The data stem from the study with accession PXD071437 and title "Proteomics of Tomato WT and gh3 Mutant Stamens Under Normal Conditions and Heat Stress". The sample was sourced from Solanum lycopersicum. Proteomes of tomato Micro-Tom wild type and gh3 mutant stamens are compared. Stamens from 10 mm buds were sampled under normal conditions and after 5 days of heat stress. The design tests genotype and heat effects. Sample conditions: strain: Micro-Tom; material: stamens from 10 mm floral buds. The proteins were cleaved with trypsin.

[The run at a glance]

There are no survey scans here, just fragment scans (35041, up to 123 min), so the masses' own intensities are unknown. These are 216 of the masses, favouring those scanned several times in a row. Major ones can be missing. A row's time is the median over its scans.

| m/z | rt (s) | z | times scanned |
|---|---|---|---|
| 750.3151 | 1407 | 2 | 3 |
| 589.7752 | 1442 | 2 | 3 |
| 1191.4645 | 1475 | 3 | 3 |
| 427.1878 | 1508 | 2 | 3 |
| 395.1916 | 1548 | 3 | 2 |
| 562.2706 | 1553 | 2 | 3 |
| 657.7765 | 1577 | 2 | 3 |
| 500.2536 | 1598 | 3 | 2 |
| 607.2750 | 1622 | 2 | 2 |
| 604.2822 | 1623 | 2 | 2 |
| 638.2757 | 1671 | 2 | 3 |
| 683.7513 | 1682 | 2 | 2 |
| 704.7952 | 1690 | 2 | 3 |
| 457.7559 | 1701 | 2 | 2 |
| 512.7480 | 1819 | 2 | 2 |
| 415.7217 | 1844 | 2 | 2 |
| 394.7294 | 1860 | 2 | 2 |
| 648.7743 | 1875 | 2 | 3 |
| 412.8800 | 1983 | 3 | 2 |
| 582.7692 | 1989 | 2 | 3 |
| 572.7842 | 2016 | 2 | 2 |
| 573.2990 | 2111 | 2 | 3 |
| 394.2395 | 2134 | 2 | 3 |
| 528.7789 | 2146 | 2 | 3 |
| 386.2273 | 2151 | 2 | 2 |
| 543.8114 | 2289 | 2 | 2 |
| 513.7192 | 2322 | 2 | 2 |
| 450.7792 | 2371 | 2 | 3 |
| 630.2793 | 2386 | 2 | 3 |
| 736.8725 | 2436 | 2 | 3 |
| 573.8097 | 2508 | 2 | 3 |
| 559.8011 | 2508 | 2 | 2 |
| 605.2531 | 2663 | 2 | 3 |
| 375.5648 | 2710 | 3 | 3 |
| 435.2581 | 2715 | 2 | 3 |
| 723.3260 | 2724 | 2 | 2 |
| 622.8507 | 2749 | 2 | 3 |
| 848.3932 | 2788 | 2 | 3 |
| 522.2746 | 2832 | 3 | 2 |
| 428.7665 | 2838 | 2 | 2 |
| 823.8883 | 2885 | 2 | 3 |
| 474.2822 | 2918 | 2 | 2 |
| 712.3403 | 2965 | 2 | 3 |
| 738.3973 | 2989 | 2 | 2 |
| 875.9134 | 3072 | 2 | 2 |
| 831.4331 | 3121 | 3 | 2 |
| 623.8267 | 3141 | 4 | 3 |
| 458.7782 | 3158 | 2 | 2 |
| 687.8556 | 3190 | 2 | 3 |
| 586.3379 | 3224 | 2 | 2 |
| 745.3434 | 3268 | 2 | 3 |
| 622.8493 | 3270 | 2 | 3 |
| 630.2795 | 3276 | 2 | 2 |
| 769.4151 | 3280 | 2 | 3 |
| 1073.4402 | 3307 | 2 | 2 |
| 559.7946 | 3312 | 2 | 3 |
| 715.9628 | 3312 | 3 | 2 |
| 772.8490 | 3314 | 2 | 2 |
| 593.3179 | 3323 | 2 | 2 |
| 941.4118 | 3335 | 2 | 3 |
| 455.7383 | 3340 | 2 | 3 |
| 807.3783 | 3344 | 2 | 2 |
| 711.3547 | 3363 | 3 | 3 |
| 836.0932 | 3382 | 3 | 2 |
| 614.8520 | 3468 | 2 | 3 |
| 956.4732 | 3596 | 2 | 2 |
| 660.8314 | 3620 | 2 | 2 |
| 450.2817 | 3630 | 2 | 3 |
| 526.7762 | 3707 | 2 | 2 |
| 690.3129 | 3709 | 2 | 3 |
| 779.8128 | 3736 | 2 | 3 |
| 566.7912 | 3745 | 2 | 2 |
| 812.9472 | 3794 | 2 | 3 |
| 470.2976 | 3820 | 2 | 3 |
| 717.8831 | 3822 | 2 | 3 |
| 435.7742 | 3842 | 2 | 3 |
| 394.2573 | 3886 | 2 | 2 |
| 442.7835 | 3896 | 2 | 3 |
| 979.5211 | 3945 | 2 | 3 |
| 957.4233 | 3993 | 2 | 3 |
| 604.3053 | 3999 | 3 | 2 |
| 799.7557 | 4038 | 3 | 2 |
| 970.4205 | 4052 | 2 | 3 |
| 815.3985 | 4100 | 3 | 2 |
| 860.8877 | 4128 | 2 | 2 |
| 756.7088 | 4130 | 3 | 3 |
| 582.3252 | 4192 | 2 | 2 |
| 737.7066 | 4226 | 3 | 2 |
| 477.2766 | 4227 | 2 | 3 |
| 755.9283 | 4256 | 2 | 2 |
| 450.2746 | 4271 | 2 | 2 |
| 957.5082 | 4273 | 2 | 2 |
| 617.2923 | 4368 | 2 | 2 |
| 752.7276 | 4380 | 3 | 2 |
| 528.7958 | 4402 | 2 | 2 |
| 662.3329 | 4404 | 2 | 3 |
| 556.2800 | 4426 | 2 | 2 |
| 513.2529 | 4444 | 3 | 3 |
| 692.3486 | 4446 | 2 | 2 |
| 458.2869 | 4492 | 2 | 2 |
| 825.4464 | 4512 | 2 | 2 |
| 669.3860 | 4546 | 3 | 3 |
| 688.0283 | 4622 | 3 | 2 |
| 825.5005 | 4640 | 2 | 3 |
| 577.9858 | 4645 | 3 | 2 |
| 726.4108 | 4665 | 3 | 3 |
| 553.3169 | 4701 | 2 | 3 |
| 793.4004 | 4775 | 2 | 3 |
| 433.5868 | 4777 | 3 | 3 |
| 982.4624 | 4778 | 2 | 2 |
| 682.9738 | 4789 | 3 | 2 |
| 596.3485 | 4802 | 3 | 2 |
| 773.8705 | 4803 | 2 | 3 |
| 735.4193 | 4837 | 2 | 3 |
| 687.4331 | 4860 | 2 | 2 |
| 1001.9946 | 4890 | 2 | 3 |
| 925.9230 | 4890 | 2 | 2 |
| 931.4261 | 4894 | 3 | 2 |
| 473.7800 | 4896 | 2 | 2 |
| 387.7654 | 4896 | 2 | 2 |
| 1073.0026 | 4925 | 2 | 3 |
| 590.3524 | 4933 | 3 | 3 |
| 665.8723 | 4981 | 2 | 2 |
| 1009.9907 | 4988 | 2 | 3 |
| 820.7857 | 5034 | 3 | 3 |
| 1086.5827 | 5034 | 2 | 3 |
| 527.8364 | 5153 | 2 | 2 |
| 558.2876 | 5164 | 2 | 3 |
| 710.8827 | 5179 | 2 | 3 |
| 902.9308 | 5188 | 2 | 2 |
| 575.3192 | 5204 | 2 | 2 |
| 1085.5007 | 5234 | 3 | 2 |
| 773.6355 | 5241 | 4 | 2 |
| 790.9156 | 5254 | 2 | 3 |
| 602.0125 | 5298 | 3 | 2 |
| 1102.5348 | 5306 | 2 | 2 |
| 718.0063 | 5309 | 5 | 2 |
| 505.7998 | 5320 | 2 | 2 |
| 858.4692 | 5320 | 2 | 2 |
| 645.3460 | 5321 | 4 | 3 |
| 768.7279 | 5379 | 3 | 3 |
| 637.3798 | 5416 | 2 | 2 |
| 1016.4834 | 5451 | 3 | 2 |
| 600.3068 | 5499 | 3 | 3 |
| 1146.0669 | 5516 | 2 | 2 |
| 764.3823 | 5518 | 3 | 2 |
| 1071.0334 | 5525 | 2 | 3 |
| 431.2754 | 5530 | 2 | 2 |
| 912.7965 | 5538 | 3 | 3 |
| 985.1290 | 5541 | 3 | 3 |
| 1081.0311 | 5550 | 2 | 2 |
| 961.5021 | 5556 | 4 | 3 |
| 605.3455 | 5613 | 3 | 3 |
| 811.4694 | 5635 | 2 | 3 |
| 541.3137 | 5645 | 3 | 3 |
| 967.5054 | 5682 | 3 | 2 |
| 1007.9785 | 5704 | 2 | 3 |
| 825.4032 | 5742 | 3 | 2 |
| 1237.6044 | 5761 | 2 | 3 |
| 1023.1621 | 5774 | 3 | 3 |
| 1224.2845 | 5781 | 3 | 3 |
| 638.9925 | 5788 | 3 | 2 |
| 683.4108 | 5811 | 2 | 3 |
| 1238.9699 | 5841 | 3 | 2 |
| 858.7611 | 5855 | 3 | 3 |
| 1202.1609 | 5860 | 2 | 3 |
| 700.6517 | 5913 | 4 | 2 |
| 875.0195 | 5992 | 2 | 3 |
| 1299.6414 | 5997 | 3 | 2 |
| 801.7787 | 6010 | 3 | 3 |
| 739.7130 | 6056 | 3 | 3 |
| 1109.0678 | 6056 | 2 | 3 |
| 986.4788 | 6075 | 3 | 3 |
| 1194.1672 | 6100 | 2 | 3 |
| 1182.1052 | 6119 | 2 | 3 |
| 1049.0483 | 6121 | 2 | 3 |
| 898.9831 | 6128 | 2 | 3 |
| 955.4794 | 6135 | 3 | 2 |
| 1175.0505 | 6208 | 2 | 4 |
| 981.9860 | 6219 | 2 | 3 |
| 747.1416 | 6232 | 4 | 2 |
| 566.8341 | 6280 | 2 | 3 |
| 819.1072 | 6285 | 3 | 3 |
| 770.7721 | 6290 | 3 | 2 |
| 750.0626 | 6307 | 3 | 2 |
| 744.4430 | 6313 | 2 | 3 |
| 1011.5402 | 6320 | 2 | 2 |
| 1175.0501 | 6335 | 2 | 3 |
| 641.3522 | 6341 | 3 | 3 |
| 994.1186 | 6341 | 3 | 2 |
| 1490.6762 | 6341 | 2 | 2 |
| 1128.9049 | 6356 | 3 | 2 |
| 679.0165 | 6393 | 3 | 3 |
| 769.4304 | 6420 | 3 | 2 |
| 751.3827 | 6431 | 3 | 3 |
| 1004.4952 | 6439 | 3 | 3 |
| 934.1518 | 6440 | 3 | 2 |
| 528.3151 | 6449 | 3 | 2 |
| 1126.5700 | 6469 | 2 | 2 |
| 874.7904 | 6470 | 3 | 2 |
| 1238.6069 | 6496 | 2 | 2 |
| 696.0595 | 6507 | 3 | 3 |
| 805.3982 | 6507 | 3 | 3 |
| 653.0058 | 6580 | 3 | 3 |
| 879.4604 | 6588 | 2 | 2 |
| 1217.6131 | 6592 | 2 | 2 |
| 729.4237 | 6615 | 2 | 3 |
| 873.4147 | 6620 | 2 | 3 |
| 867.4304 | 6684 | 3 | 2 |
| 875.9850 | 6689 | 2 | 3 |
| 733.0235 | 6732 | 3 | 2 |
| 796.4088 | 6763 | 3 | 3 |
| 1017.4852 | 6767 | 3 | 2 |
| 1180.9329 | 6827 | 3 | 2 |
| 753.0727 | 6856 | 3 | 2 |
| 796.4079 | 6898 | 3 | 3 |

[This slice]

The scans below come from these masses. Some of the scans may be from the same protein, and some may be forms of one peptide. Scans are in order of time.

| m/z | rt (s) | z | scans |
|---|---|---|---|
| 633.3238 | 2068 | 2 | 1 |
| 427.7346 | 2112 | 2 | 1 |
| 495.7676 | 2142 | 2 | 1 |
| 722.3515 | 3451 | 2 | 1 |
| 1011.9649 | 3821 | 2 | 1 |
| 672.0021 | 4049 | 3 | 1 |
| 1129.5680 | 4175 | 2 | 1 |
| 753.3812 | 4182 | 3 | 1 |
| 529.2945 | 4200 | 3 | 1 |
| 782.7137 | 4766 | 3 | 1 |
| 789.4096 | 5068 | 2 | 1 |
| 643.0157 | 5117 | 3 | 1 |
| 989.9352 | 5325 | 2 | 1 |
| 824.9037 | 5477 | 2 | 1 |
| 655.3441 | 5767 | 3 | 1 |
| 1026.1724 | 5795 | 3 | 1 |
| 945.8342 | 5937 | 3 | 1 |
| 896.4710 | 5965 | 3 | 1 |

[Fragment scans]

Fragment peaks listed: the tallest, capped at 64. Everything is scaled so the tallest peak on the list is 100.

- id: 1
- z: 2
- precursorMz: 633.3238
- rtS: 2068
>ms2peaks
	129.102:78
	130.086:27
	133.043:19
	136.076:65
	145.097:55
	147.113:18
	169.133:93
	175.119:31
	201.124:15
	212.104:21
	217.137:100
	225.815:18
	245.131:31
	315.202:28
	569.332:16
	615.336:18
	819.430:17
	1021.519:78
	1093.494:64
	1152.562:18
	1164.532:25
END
Labelled peaks: 147.113 y1; 819.430 y8; 1021.519 y10; 1152.562 y11; 245.131 b2; 129.102 y1-H2O; 130.086 y1-NH3; 201.124 y2-NH3; 217.137 a2
Best hit: LMTTDTQSVAAK
Probability: 90%

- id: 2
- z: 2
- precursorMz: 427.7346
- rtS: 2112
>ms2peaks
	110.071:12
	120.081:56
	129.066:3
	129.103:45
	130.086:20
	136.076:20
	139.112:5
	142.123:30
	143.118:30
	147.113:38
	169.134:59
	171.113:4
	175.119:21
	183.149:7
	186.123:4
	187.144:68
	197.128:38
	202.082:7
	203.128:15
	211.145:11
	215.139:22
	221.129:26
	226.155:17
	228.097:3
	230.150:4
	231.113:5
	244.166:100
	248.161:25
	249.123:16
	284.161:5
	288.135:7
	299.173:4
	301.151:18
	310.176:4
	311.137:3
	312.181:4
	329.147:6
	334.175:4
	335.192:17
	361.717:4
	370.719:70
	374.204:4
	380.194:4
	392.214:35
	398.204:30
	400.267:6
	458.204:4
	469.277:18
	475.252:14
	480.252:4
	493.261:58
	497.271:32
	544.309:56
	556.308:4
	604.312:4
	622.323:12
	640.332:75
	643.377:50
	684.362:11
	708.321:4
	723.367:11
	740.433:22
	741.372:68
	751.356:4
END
Labelled peaks: 147.113 y1; 248.161 y2; 335.192 y3; 392.214 y4; 493.261 y5; 640.332 y6; 741.372 y7; 215.139 b2; 129.103 y1-H2O; 130.086 y1-NH3; 230.150 y2-H2O; 374.204 y4-H2O; 475.252 y5-H2O; 622.323 y6-H2O; 723.367 y7-H2O; 197.128 b2-H2O; 187.144 a2; 221.129 int(TF-CO); 231.113 int(TF-H2O); 249.123 int(TF); 120.081 Imm-F
Best hit: ITFTGSTK
Probability: 99%

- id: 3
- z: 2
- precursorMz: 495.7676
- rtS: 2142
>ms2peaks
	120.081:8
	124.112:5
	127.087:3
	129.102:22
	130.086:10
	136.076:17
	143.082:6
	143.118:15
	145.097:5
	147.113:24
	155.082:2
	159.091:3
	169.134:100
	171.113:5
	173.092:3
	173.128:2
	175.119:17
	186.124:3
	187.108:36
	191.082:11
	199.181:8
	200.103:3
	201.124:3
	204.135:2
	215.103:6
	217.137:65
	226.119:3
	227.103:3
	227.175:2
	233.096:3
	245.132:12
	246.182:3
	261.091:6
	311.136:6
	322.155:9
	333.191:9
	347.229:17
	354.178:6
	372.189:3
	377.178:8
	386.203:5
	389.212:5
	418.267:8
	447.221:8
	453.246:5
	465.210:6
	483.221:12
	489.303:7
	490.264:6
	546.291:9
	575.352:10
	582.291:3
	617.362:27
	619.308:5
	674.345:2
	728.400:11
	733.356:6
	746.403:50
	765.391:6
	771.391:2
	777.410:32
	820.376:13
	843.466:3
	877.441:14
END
Labelled peaks: 147.113 y1; 246.182 y2; 347.229 y3; 418.267 y4; 489.303 y5; 617.362 y7; 746.403 y8; 877.441 y9; 245.132 b2; 129.102 y1-H2O; 130.086 y1-NH3; 728.400 y8-H2O; 217.137 a2; 200.103 int(GAA)
Best hit: LMEGAAATVK
Probability: 99%
Probably mixed in: GLSNEISDR (2+, m/z 495.75): 171.113 b2; 175.119 y1; 372.189 b4; 377.178 y3; 490.264 y4; 619.308 y5; 820.376 y7

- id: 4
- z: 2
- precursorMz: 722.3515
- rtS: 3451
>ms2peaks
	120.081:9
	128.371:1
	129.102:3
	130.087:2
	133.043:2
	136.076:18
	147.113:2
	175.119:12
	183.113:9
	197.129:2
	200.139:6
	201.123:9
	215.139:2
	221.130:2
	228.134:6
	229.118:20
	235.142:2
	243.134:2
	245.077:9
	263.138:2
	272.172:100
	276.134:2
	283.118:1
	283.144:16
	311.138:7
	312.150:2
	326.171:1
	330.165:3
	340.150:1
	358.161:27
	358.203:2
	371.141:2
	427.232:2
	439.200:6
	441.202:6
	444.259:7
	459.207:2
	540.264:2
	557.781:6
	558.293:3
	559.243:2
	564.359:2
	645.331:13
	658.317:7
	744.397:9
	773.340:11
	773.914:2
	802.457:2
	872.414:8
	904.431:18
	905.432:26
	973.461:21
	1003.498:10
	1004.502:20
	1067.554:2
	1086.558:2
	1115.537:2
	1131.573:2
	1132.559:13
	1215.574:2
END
Labelled peaks: 175.119 y1; 272.172 y2; 559.243 y5; 658.317 y6; 773.340 y7; 872.414 y8; 973.461 y9; 1086.558 y10; 1215.574 y11; 229.118 b2; 358.161 b3; 340.150 b3-H2O; 201.123 a2; 330.165 a3; 197.129 int(IT-H2O); 215.139 int(IT); 243.134 int(EI); 245.077 int(DE); 459.207 int(DEIT)
Best hit: LDEITVDVDGDPR
Probability: 99%

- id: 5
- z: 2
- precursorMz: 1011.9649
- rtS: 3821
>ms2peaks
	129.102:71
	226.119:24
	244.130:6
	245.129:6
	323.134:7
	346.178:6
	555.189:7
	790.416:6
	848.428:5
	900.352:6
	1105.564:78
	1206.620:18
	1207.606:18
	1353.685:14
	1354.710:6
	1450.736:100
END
Labelled peaks: no ion series assigned
Best hit: unidentified

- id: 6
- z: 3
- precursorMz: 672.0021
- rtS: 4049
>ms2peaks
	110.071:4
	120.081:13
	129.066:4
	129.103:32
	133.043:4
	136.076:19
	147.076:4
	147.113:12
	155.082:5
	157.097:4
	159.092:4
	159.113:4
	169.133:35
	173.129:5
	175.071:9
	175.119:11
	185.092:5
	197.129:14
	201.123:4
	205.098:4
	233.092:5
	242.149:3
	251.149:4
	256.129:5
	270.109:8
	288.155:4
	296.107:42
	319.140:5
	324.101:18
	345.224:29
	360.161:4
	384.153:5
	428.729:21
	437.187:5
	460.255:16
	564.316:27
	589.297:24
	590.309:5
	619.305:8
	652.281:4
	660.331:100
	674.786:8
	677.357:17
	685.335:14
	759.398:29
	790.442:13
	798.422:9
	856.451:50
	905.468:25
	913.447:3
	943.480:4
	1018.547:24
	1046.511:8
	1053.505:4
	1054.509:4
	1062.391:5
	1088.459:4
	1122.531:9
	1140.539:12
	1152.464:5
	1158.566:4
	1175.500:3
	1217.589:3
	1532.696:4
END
Labelled peaks: no ion series assigned
Best hit: no peptide assigned

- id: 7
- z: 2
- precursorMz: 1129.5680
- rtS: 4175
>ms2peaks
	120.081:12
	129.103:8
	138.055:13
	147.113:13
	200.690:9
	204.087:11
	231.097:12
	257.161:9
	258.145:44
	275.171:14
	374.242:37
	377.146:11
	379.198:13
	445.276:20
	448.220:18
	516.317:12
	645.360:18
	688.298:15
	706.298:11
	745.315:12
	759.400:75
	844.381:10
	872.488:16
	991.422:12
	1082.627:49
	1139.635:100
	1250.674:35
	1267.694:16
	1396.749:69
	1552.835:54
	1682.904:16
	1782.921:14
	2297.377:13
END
Labelled peaks: 147.113 y1; 275.171 y2; 374.242 y3; 445.276 y4; 516.317 y5; 645.360 y6; 759.400 y7; 872.488 y8; 1082.627 y10; 1139.635 y11; 1267.694 y12; 1396.749 y13; 1552.835 y15; 1782.921 y17; 706.298 b7; 991.422 b10; 257.161 y2-H2O; 258.145 y2-NH3; 1250.674 y12-NH3; 688.298 b7-H2O; 745.315 b8-H2O; 844.381 b9-H2O; 129.103 a2; 231.097 int(TE); 377.146 int(GDGF); 120.081 Imm-F
Best hit: VGDGFTEGVEQGPLINEAAVQK
Probability: 99%

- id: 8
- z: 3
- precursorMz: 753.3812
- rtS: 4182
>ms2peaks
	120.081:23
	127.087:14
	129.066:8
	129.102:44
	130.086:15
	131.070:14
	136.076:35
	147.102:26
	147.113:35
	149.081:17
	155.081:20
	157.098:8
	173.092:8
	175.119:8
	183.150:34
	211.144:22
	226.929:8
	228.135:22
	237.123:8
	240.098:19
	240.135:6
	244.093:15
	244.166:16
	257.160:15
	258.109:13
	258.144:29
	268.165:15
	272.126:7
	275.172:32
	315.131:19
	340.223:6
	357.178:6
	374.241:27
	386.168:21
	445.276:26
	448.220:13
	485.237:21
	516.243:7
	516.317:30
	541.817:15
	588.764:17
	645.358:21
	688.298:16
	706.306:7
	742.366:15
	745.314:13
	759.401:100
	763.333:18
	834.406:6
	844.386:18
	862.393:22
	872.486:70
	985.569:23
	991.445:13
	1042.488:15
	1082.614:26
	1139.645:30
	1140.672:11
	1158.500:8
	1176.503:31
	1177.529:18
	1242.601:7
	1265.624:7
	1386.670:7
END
The same neutral mass as scan 7, at another charge and at about the same time. Recurring here: scan 7's y3, y4, y5, y6, y7, y8, y10 and y11.
Labelled peaks: 147.113 y1; 275.172 y2; 374.241 y3; 445.276 y4; 516.317 y5; 645.358 y6; 759.401 y7; 872.486 y8; 985.569 y9; 1082.614 y10; 541.817 y10++; 1139.645 y11; 157.098 b2; 272.126 b3; 706.306 b7; 763.333 b8; 862.393 b9; 991.445 b10; 1176.503 b12; 1386.670 b14; 130.086 y1-NH3; 257.160 y2-H2O; 258.144 y2-NH3; 742.366 y7-NH3; 688.298 b7-H2O; 745.314 b8-H2O; 844.386 b9-H2O; 1158.500 b12-H2O; 129.102 a2; 834.406 a9; 127.087 int(GP-CO); 155.081 int(GP); 183.150 int(PL-CO); 211.144 int(PL); 228.135 int(IN); 240.098 int(EQ-H2O); 244.093 int(NE); 258.109 int(EQ); 268.165 int(GPL); 315.131 int(EQG); 357.178 int(VEQ); 386.168 int(NEAA); 120.081 Imm-F
Best hit: VGDGFTEGVEQGPLINEAAVQK
Probability: 99%

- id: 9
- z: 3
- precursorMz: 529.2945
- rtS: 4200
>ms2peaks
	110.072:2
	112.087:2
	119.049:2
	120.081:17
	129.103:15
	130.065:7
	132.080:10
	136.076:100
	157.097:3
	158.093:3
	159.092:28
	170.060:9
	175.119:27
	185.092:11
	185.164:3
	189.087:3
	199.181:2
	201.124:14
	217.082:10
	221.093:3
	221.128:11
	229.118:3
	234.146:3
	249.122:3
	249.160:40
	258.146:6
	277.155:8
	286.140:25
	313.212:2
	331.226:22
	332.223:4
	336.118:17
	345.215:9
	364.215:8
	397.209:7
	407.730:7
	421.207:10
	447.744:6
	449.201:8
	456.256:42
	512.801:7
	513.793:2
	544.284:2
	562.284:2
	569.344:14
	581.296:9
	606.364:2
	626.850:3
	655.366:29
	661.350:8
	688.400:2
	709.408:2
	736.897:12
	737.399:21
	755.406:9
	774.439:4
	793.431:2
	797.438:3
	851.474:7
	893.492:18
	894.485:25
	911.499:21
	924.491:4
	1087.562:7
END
Labelled peaks: 175.119 y1; 331.226 y2; 364.215 y6++; 407.730 y7++; 911.499 y8; 456.256 y8++; 512.801 y9++; 569.344 y10++; 626.850 y11++; 655.366 y12++; 736.897 y13++; 277.155 b2; 449.201 b4; 562.284 b5; 158.093 y1-NH3; 313.212 y2-H2O; 709.408 y6-H2O; 797.438 y7-NH3; 893.492 y8-H2O; 894.485 y8-NH3; 447.744 y8-NH3++; 544.284 b5-H2O; 249.160 a2; 421.207 a4; 157.097 int(PS-CO); 185.092 int(PS); 201.124 int(DI-CO); 221.093 int(YG); 229.118 int(DI); 286.140 int(GDI); 336.118 int(YGD); 397.209 int(PLAD); 581.296 int(PSPLAD); 112.087 Imm-R-NH3; 136.076 Imm-Y; 737.399 y13++ isotope
Best hit: IYGDIIPSPLADRR
Probability: 99%

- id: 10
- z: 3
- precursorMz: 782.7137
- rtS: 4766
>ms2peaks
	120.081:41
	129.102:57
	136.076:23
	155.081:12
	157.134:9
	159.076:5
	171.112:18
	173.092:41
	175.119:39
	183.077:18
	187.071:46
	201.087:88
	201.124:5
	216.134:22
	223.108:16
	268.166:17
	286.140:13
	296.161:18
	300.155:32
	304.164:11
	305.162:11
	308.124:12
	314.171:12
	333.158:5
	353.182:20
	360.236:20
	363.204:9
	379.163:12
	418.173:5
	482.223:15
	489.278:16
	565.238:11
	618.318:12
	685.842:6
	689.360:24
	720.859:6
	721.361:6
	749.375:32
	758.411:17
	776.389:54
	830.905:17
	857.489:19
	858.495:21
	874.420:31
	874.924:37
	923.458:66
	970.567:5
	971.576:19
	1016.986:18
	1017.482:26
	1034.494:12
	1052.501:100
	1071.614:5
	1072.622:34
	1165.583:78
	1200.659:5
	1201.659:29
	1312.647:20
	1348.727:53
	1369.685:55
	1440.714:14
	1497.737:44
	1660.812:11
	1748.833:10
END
Labelled peaks: 175.119 y1; 360.236 y3; 489.278 y4; 618.318 y5; 689.360 y6; 776.389 y7; 923.458 y8; 1052.501 y9; 1165.583 y10; 1312.647 y11; 1369.685 y12; 1440.714 y13; 720.859 y13++; 1497.737 y14; 749.375 y14++; 1660.812 y15; 830.905 y15++; 874.420 y16++; 1016.986 y19++; 201.087 b2; 314.171 b3; 183.077 b2-H2O; 296.161 b3-H2O; 353.182 b4-H2O; 482.223 b5-H2O; 173.092 a2; 159.076 int(SA); 171.112 int(IG); 187.071 int(GE); 286.140 int(GEV); 300.155 int(IGE); 308.124 int(SYG); 333.158 int(GAGF); 379.163 int(SYGA); 120.081 Imm-F; 136.076 Imm-Y; 721.361 y13++ isotope; 874.924 y16++ isotope; 1017.482 y19++ isotope
Best hit: EAIGEVSYGAGFIEFSAEEGKR
Probability: 99%
Probably mixed in: SKFETLVNNLIER (2+, m/z 781.93): 216.134 b2; 304.164 y2; 363.204 b3; 758.411 y6; 857.489 y7; 970.567 y8; 1071.614 y9; 1200.659 y10

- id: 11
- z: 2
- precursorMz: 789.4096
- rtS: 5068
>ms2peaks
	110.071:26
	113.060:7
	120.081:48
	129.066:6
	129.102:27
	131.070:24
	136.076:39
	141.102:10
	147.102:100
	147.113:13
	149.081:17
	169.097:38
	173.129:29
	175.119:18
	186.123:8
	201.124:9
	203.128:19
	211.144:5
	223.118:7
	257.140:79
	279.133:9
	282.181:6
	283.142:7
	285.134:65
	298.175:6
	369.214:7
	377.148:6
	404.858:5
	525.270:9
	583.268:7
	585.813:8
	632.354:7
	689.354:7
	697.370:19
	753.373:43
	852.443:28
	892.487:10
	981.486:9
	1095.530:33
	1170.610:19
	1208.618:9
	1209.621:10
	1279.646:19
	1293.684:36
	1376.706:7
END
Labelled peaks: 175.119 y1; 583.268 y4; 753.373 y6; 852.443 y7; 981.486 y8; 1095.530 y9; 1208.618 y10; 1279.646 y11; 1376.706 y12; 201.124 b2; 298.175 b3; 369.214 b4; 173.129 a2; 282.181 int(LPA); 525.270 int(PALNE); 120.081 Imm-F; 1209.621 y10 isotope
Best hit: SLPALNEVGLTC(+57.02)FR picked at isotope +1
Probability: 99%

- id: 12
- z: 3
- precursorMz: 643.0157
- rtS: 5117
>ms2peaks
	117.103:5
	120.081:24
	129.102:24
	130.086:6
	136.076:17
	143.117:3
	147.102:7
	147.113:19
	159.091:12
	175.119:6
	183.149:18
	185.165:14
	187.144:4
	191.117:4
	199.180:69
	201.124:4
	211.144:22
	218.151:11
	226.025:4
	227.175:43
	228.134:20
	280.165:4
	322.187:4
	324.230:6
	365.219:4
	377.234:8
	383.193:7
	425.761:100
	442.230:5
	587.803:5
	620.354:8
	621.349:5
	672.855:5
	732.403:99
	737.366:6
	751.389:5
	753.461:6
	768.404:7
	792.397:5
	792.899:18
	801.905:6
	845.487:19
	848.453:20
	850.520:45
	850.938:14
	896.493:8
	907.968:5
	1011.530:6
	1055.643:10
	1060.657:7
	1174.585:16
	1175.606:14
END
Labelled peaks: 147.113 y1; 218.151 y2; 365.219 y3; 768.404 y7; 896.493 y8; 1011.530 y9; 1174.585 y10; 587.803 y10++; 672.855 y12++; 737.366 y13++; 850.938 y15++; 227.175 b2; 753.461 b7; 129.102 y1-H2O; 130.086 y1-NH3; 201.124 y2-NH3; 751.389 y7-NH3; 792.397 y14-H2O++; 792.899 y14-NH3++; 199.180 a2; 120.081 Imm-F; 136.076 Imm-Y
Best hit: ILVQEGIYDKFANAFAK
Probability: 99%

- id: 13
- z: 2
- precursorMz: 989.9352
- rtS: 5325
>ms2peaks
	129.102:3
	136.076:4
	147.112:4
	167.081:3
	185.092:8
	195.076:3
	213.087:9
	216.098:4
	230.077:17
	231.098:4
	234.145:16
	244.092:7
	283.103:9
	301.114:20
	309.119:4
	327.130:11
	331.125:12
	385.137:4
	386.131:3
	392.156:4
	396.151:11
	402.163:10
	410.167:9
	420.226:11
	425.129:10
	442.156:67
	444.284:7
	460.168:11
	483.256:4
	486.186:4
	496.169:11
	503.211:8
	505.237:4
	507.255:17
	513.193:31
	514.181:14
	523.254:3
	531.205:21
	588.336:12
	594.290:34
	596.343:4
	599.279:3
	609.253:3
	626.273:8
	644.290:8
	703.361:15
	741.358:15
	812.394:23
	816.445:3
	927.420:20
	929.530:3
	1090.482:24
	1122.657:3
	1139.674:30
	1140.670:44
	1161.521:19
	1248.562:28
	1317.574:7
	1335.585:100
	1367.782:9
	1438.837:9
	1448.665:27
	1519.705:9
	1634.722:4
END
Labelled peaks: 147.112 y1; 234.145 y2; 420.226 y3; 507.255 y4; 594.290 y5; 741.358 y6; 812.394 y7; 927.420 y8; 1090.482 y9; 1161.521 y10; 1248.562 y11; 1335.585 y12; 1448.665 y13; 1519.705 y14; 1634.722 y15; 231.098 b2; 460.168 b4; 531.205 b5; 644.290 b6; 129.102 y1-H2O; 1317.574 y12-H2O; 213.087 b2-H2O; 327.130 b3-H2O; 442.156 b4-H2O; 513.193 b5-H2O; 514.181 b5-NH3; 626.273 b6-H2O; 503.211 a5; 216.098 int(TN); 230.077 int(ND); 301.114 int(NDA); 331.125 int(TND); 402.163 int(TNDA); 136.076 Imm-Y
Best hit: ETNDAISSAYDAFSSWSK
Probability: 99%

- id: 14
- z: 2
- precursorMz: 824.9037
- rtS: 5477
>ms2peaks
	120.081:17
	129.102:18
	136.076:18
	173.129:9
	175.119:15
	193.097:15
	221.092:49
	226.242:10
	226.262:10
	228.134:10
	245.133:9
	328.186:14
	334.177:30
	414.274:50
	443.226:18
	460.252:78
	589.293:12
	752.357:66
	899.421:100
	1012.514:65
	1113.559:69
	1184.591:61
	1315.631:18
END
Labelled peaks: 175.119 y1; 460.252 y4; 589.293 y5; 752.357 y6; 899.421 y7; 1012.514 y8; 1113.559 y9; 1184.591 y10; 1315.631 y11; 221.092 b2; 334.177 b3; 443.226 y4-NH3; 193.097 a2; 245.133 int(LM); 120.081 Imm-F; 136.076 Imm-Y
Best hit: GYLMATLFYEPSTR
Probability: 99%

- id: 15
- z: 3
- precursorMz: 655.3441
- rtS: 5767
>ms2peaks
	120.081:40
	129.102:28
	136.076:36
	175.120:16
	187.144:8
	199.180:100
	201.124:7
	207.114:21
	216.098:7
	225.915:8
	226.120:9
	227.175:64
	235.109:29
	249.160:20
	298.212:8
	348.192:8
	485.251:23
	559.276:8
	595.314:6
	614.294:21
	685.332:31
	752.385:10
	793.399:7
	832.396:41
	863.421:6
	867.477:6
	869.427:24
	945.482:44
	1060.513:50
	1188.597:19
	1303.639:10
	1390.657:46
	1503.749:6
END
Labelled peaks: 175.120 y1; 485.251 y3; 614.294 y4; 685.332 y5; 832.396 y6; 945.482 y7; 1060.513 y8; 1188.597 y9; 1303.639 y10; 1390.657 y11; 1503.749 y12; 752.385 y12++; 869.427 y14++; 227.175 b2; 298.212 b3; 199.180 a2; 201.124 int(IS); 207.114 int(AY-CO); 235.109 int(AY); 348.192 int(LAY); 120.081 Imm-F; 136.076 Imm-Y
Best hit: LLAYISDKDLFAEFYR
Probability: 99%

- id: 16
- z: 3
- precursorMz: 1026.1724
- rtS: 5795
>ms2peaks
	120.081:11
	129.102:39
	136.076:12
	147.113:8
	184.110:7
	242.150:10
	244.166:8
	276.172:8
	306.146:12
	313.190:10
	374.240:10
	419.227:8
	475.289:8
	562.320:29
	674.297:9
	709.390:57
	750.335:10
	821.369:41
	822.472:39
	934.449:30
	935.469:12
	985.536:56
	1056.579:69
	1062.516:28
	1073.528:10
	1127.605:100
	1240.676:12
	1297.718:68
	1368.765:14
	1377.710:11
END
Labelled peaks: 147.113 y1; 374.240 y3; 475.289 y4; 562.320 y5; 709.390 y6; 822.472 y7; 985.536 y8; 1056.579 y9; 1127.605 y10; 1297.718 y12; 1368.765 y13; 276.172 b2; 750.335 b6; 821.369 b7; 934.449 b8; 1062.516 b9; 129.102 y1-H2O; 242.150 int(IQ); 306.146 int(AAY); 313.190 int(AIQ); 419.227 int(LAAY); 120.081 Imm-F; 136.076 Imm-Y
Best hit: FKTDEEAIQMANDTNAGLAAYIFSTNIK
Probability: 99%

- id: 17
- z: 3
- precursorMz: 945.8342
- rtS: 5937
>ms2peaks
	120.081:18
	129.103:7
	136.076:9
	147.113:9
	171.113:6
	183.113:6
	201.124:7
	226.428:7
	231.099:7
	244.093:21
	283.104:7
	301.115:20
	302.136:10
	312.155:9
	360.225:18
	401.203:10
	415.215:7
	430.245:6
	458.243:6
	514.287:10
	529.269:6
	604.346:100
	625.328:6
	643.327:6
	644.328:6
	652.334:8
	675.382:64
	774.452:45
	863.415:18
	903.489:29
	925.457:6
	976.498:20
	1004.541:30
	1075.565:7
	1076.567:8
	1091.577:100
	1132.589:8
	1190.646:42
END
Labelled peaks: 147.113 y1; 360.225 y4; 604.346 y6; 675.382 y7; 774.452 y8; 903.489 y9; 1004.541 y10; 1091.577 y11; 1190.646 y12; 201.124 b2; 401.203 b4; 514.287 b5; 643.327 b6; 863.415 b8; 976.498 b9; 1075.565 b10; 1132.589 b11; 129.103 y1-H2O; 183.113 b2-H2O; 312.155 b3-H2O; 171.113 int(GI); 231.099 int(TE); 244.093 int(NE); 283.104 int(NEG-H2O); 301.115 int(NEG); 302.136 int(TEA); 458.243 int(PFGGV); 120.081 Imm-F; 136.076 Imm-Y; 644.328 b6 isotope; 1076.567 b10 isotope
Best hit: VTEALEYGIVGVNEGLVSTEVAPFGGVK picked at isotope +1
Probability: 98%

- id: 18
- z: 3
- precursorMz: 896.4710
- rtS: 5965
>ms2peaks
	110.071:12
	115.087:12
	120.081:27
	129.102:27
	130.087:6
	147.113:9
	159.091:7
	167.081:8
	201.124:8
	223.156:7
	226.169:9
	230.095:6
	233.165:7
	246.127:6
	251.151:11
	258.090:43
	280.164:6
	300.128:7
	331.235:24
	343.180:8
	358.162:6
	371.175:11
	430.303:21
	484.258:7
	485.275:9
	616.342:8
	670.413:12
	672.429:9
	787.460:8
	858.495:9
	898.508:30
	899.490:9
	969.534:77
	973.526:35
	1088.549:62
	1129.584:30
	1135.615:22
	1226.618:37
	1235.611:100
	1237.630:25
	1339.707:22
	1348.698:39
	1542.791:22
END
Labelled peaks: 147.113 y1; 331.235 y3; 430.303 y4; 672.429 y6; 787.460 y7; 858.495 y8; 973.526 y9; 1088.549 y10; 1235.611 y11; 1348.698 y12; 670.413 b6; 898.508 b9; 969.534 b10; 485.275 b10++; 1226.618 b12; 1339.707 b13; 129.102 y1-H2O; 130.087 y1-NH3; 201.124 int(SL); 230.095 int(PC(+57.02)-CO); 258.090 int(PC(+57.02)); 358.162 int(DLE); 371.175 int(PC(+57.02)I); 484.258 int(PC(+57.02)II); 120.081 Imm-F
Best hit: KVSLELGGNAPC(+57.02)IIFDDADLEVALK
Probability: 99%

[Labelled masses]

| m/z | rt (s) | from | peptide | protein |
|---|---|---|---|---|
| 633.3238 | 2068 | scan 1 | LMTTDTQSVAAK | LeSSADH |
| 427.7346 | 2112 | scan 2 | ITFTGSTK | LeSSADH |
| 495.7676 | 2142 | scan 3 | LMEGAAATVK | LeSSADH |
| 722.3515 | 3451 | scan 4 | LDEITVDVDGDPR | pyrB |
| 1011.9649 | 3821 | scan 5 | unknown | - |
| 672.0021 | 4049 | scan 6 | unknown | - |
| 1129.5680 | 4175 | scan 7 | VGDGFTEGVEQGPLINEAAVQK | LeSSADH |
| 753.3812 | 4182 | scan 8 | VGDGFTEGVEQGPLINEAAVQK | LeSSADH |
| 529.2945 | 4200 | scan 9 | IYGDIIPSPLADRR | LeSSADH |
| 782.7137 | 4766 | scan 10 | EAIGEVSYGAGFIEFSAEEGKR | LeSSADH |
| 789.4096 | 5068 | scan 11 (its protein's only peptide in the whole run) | SLPALNEVGLTC(+57.02)FR picked at isotope +1 | Cullin-1 (A0A3Q7H324) (rests on one peptide) |
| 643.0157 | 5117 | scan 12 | ILVQEGIYDKFANAFAK | LeSSADH |
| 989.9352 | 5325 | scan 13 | ETNDAISSAYDAFSSWSK | LeSSADH |
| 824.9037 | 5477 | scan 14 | GYLMATLFYEPSTR | pyrB |
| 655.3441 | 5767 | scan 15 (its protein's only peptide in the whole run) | LLAYISDKDLFAEFYR | Cullin-1 (A0A3Q7H324) (rests on one peptide) |
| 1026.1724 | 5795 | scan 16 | FKTDEEAIQMANDTNAGLAAYIFSTNIK | LeSSADH |
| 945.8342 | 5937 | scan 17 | VTEALEYGIVGVNEGLVSTEVAPFGGVK picked at isotope +1 | LeSSADH |
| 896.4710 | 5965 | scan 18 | KVSLELGGNAPC(+57.02)IIFDDADLEVALK | LeSSADH |

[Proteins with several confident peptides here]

- Scans 1, 2, 3, 7, 8, 9, 10, 12, 13, 16, 17 and 18: 11 peptides of Succinate-semialdehyde dehydrogenase (LeSSADH, B1Q3F8). These scans cover residues 29-40, 87-104, 142-177, 267-274, 279-313, 333-349, 356-377, 435-462 and 467-494 of its 522 residues.
- Scans 4 and 14: 2 peptides of aspartate carbamoyltransferase (pyrB, A0A3Q7IP12). These scans cover residues 110-123 and 340-352 of its 377 residues.
- Scans 11 and 15: 2 peptides of Cullin-1 (LOC101247231, A0A3Q7H324). These scans cover residues 126-139 and 421-436 of its 740 residues.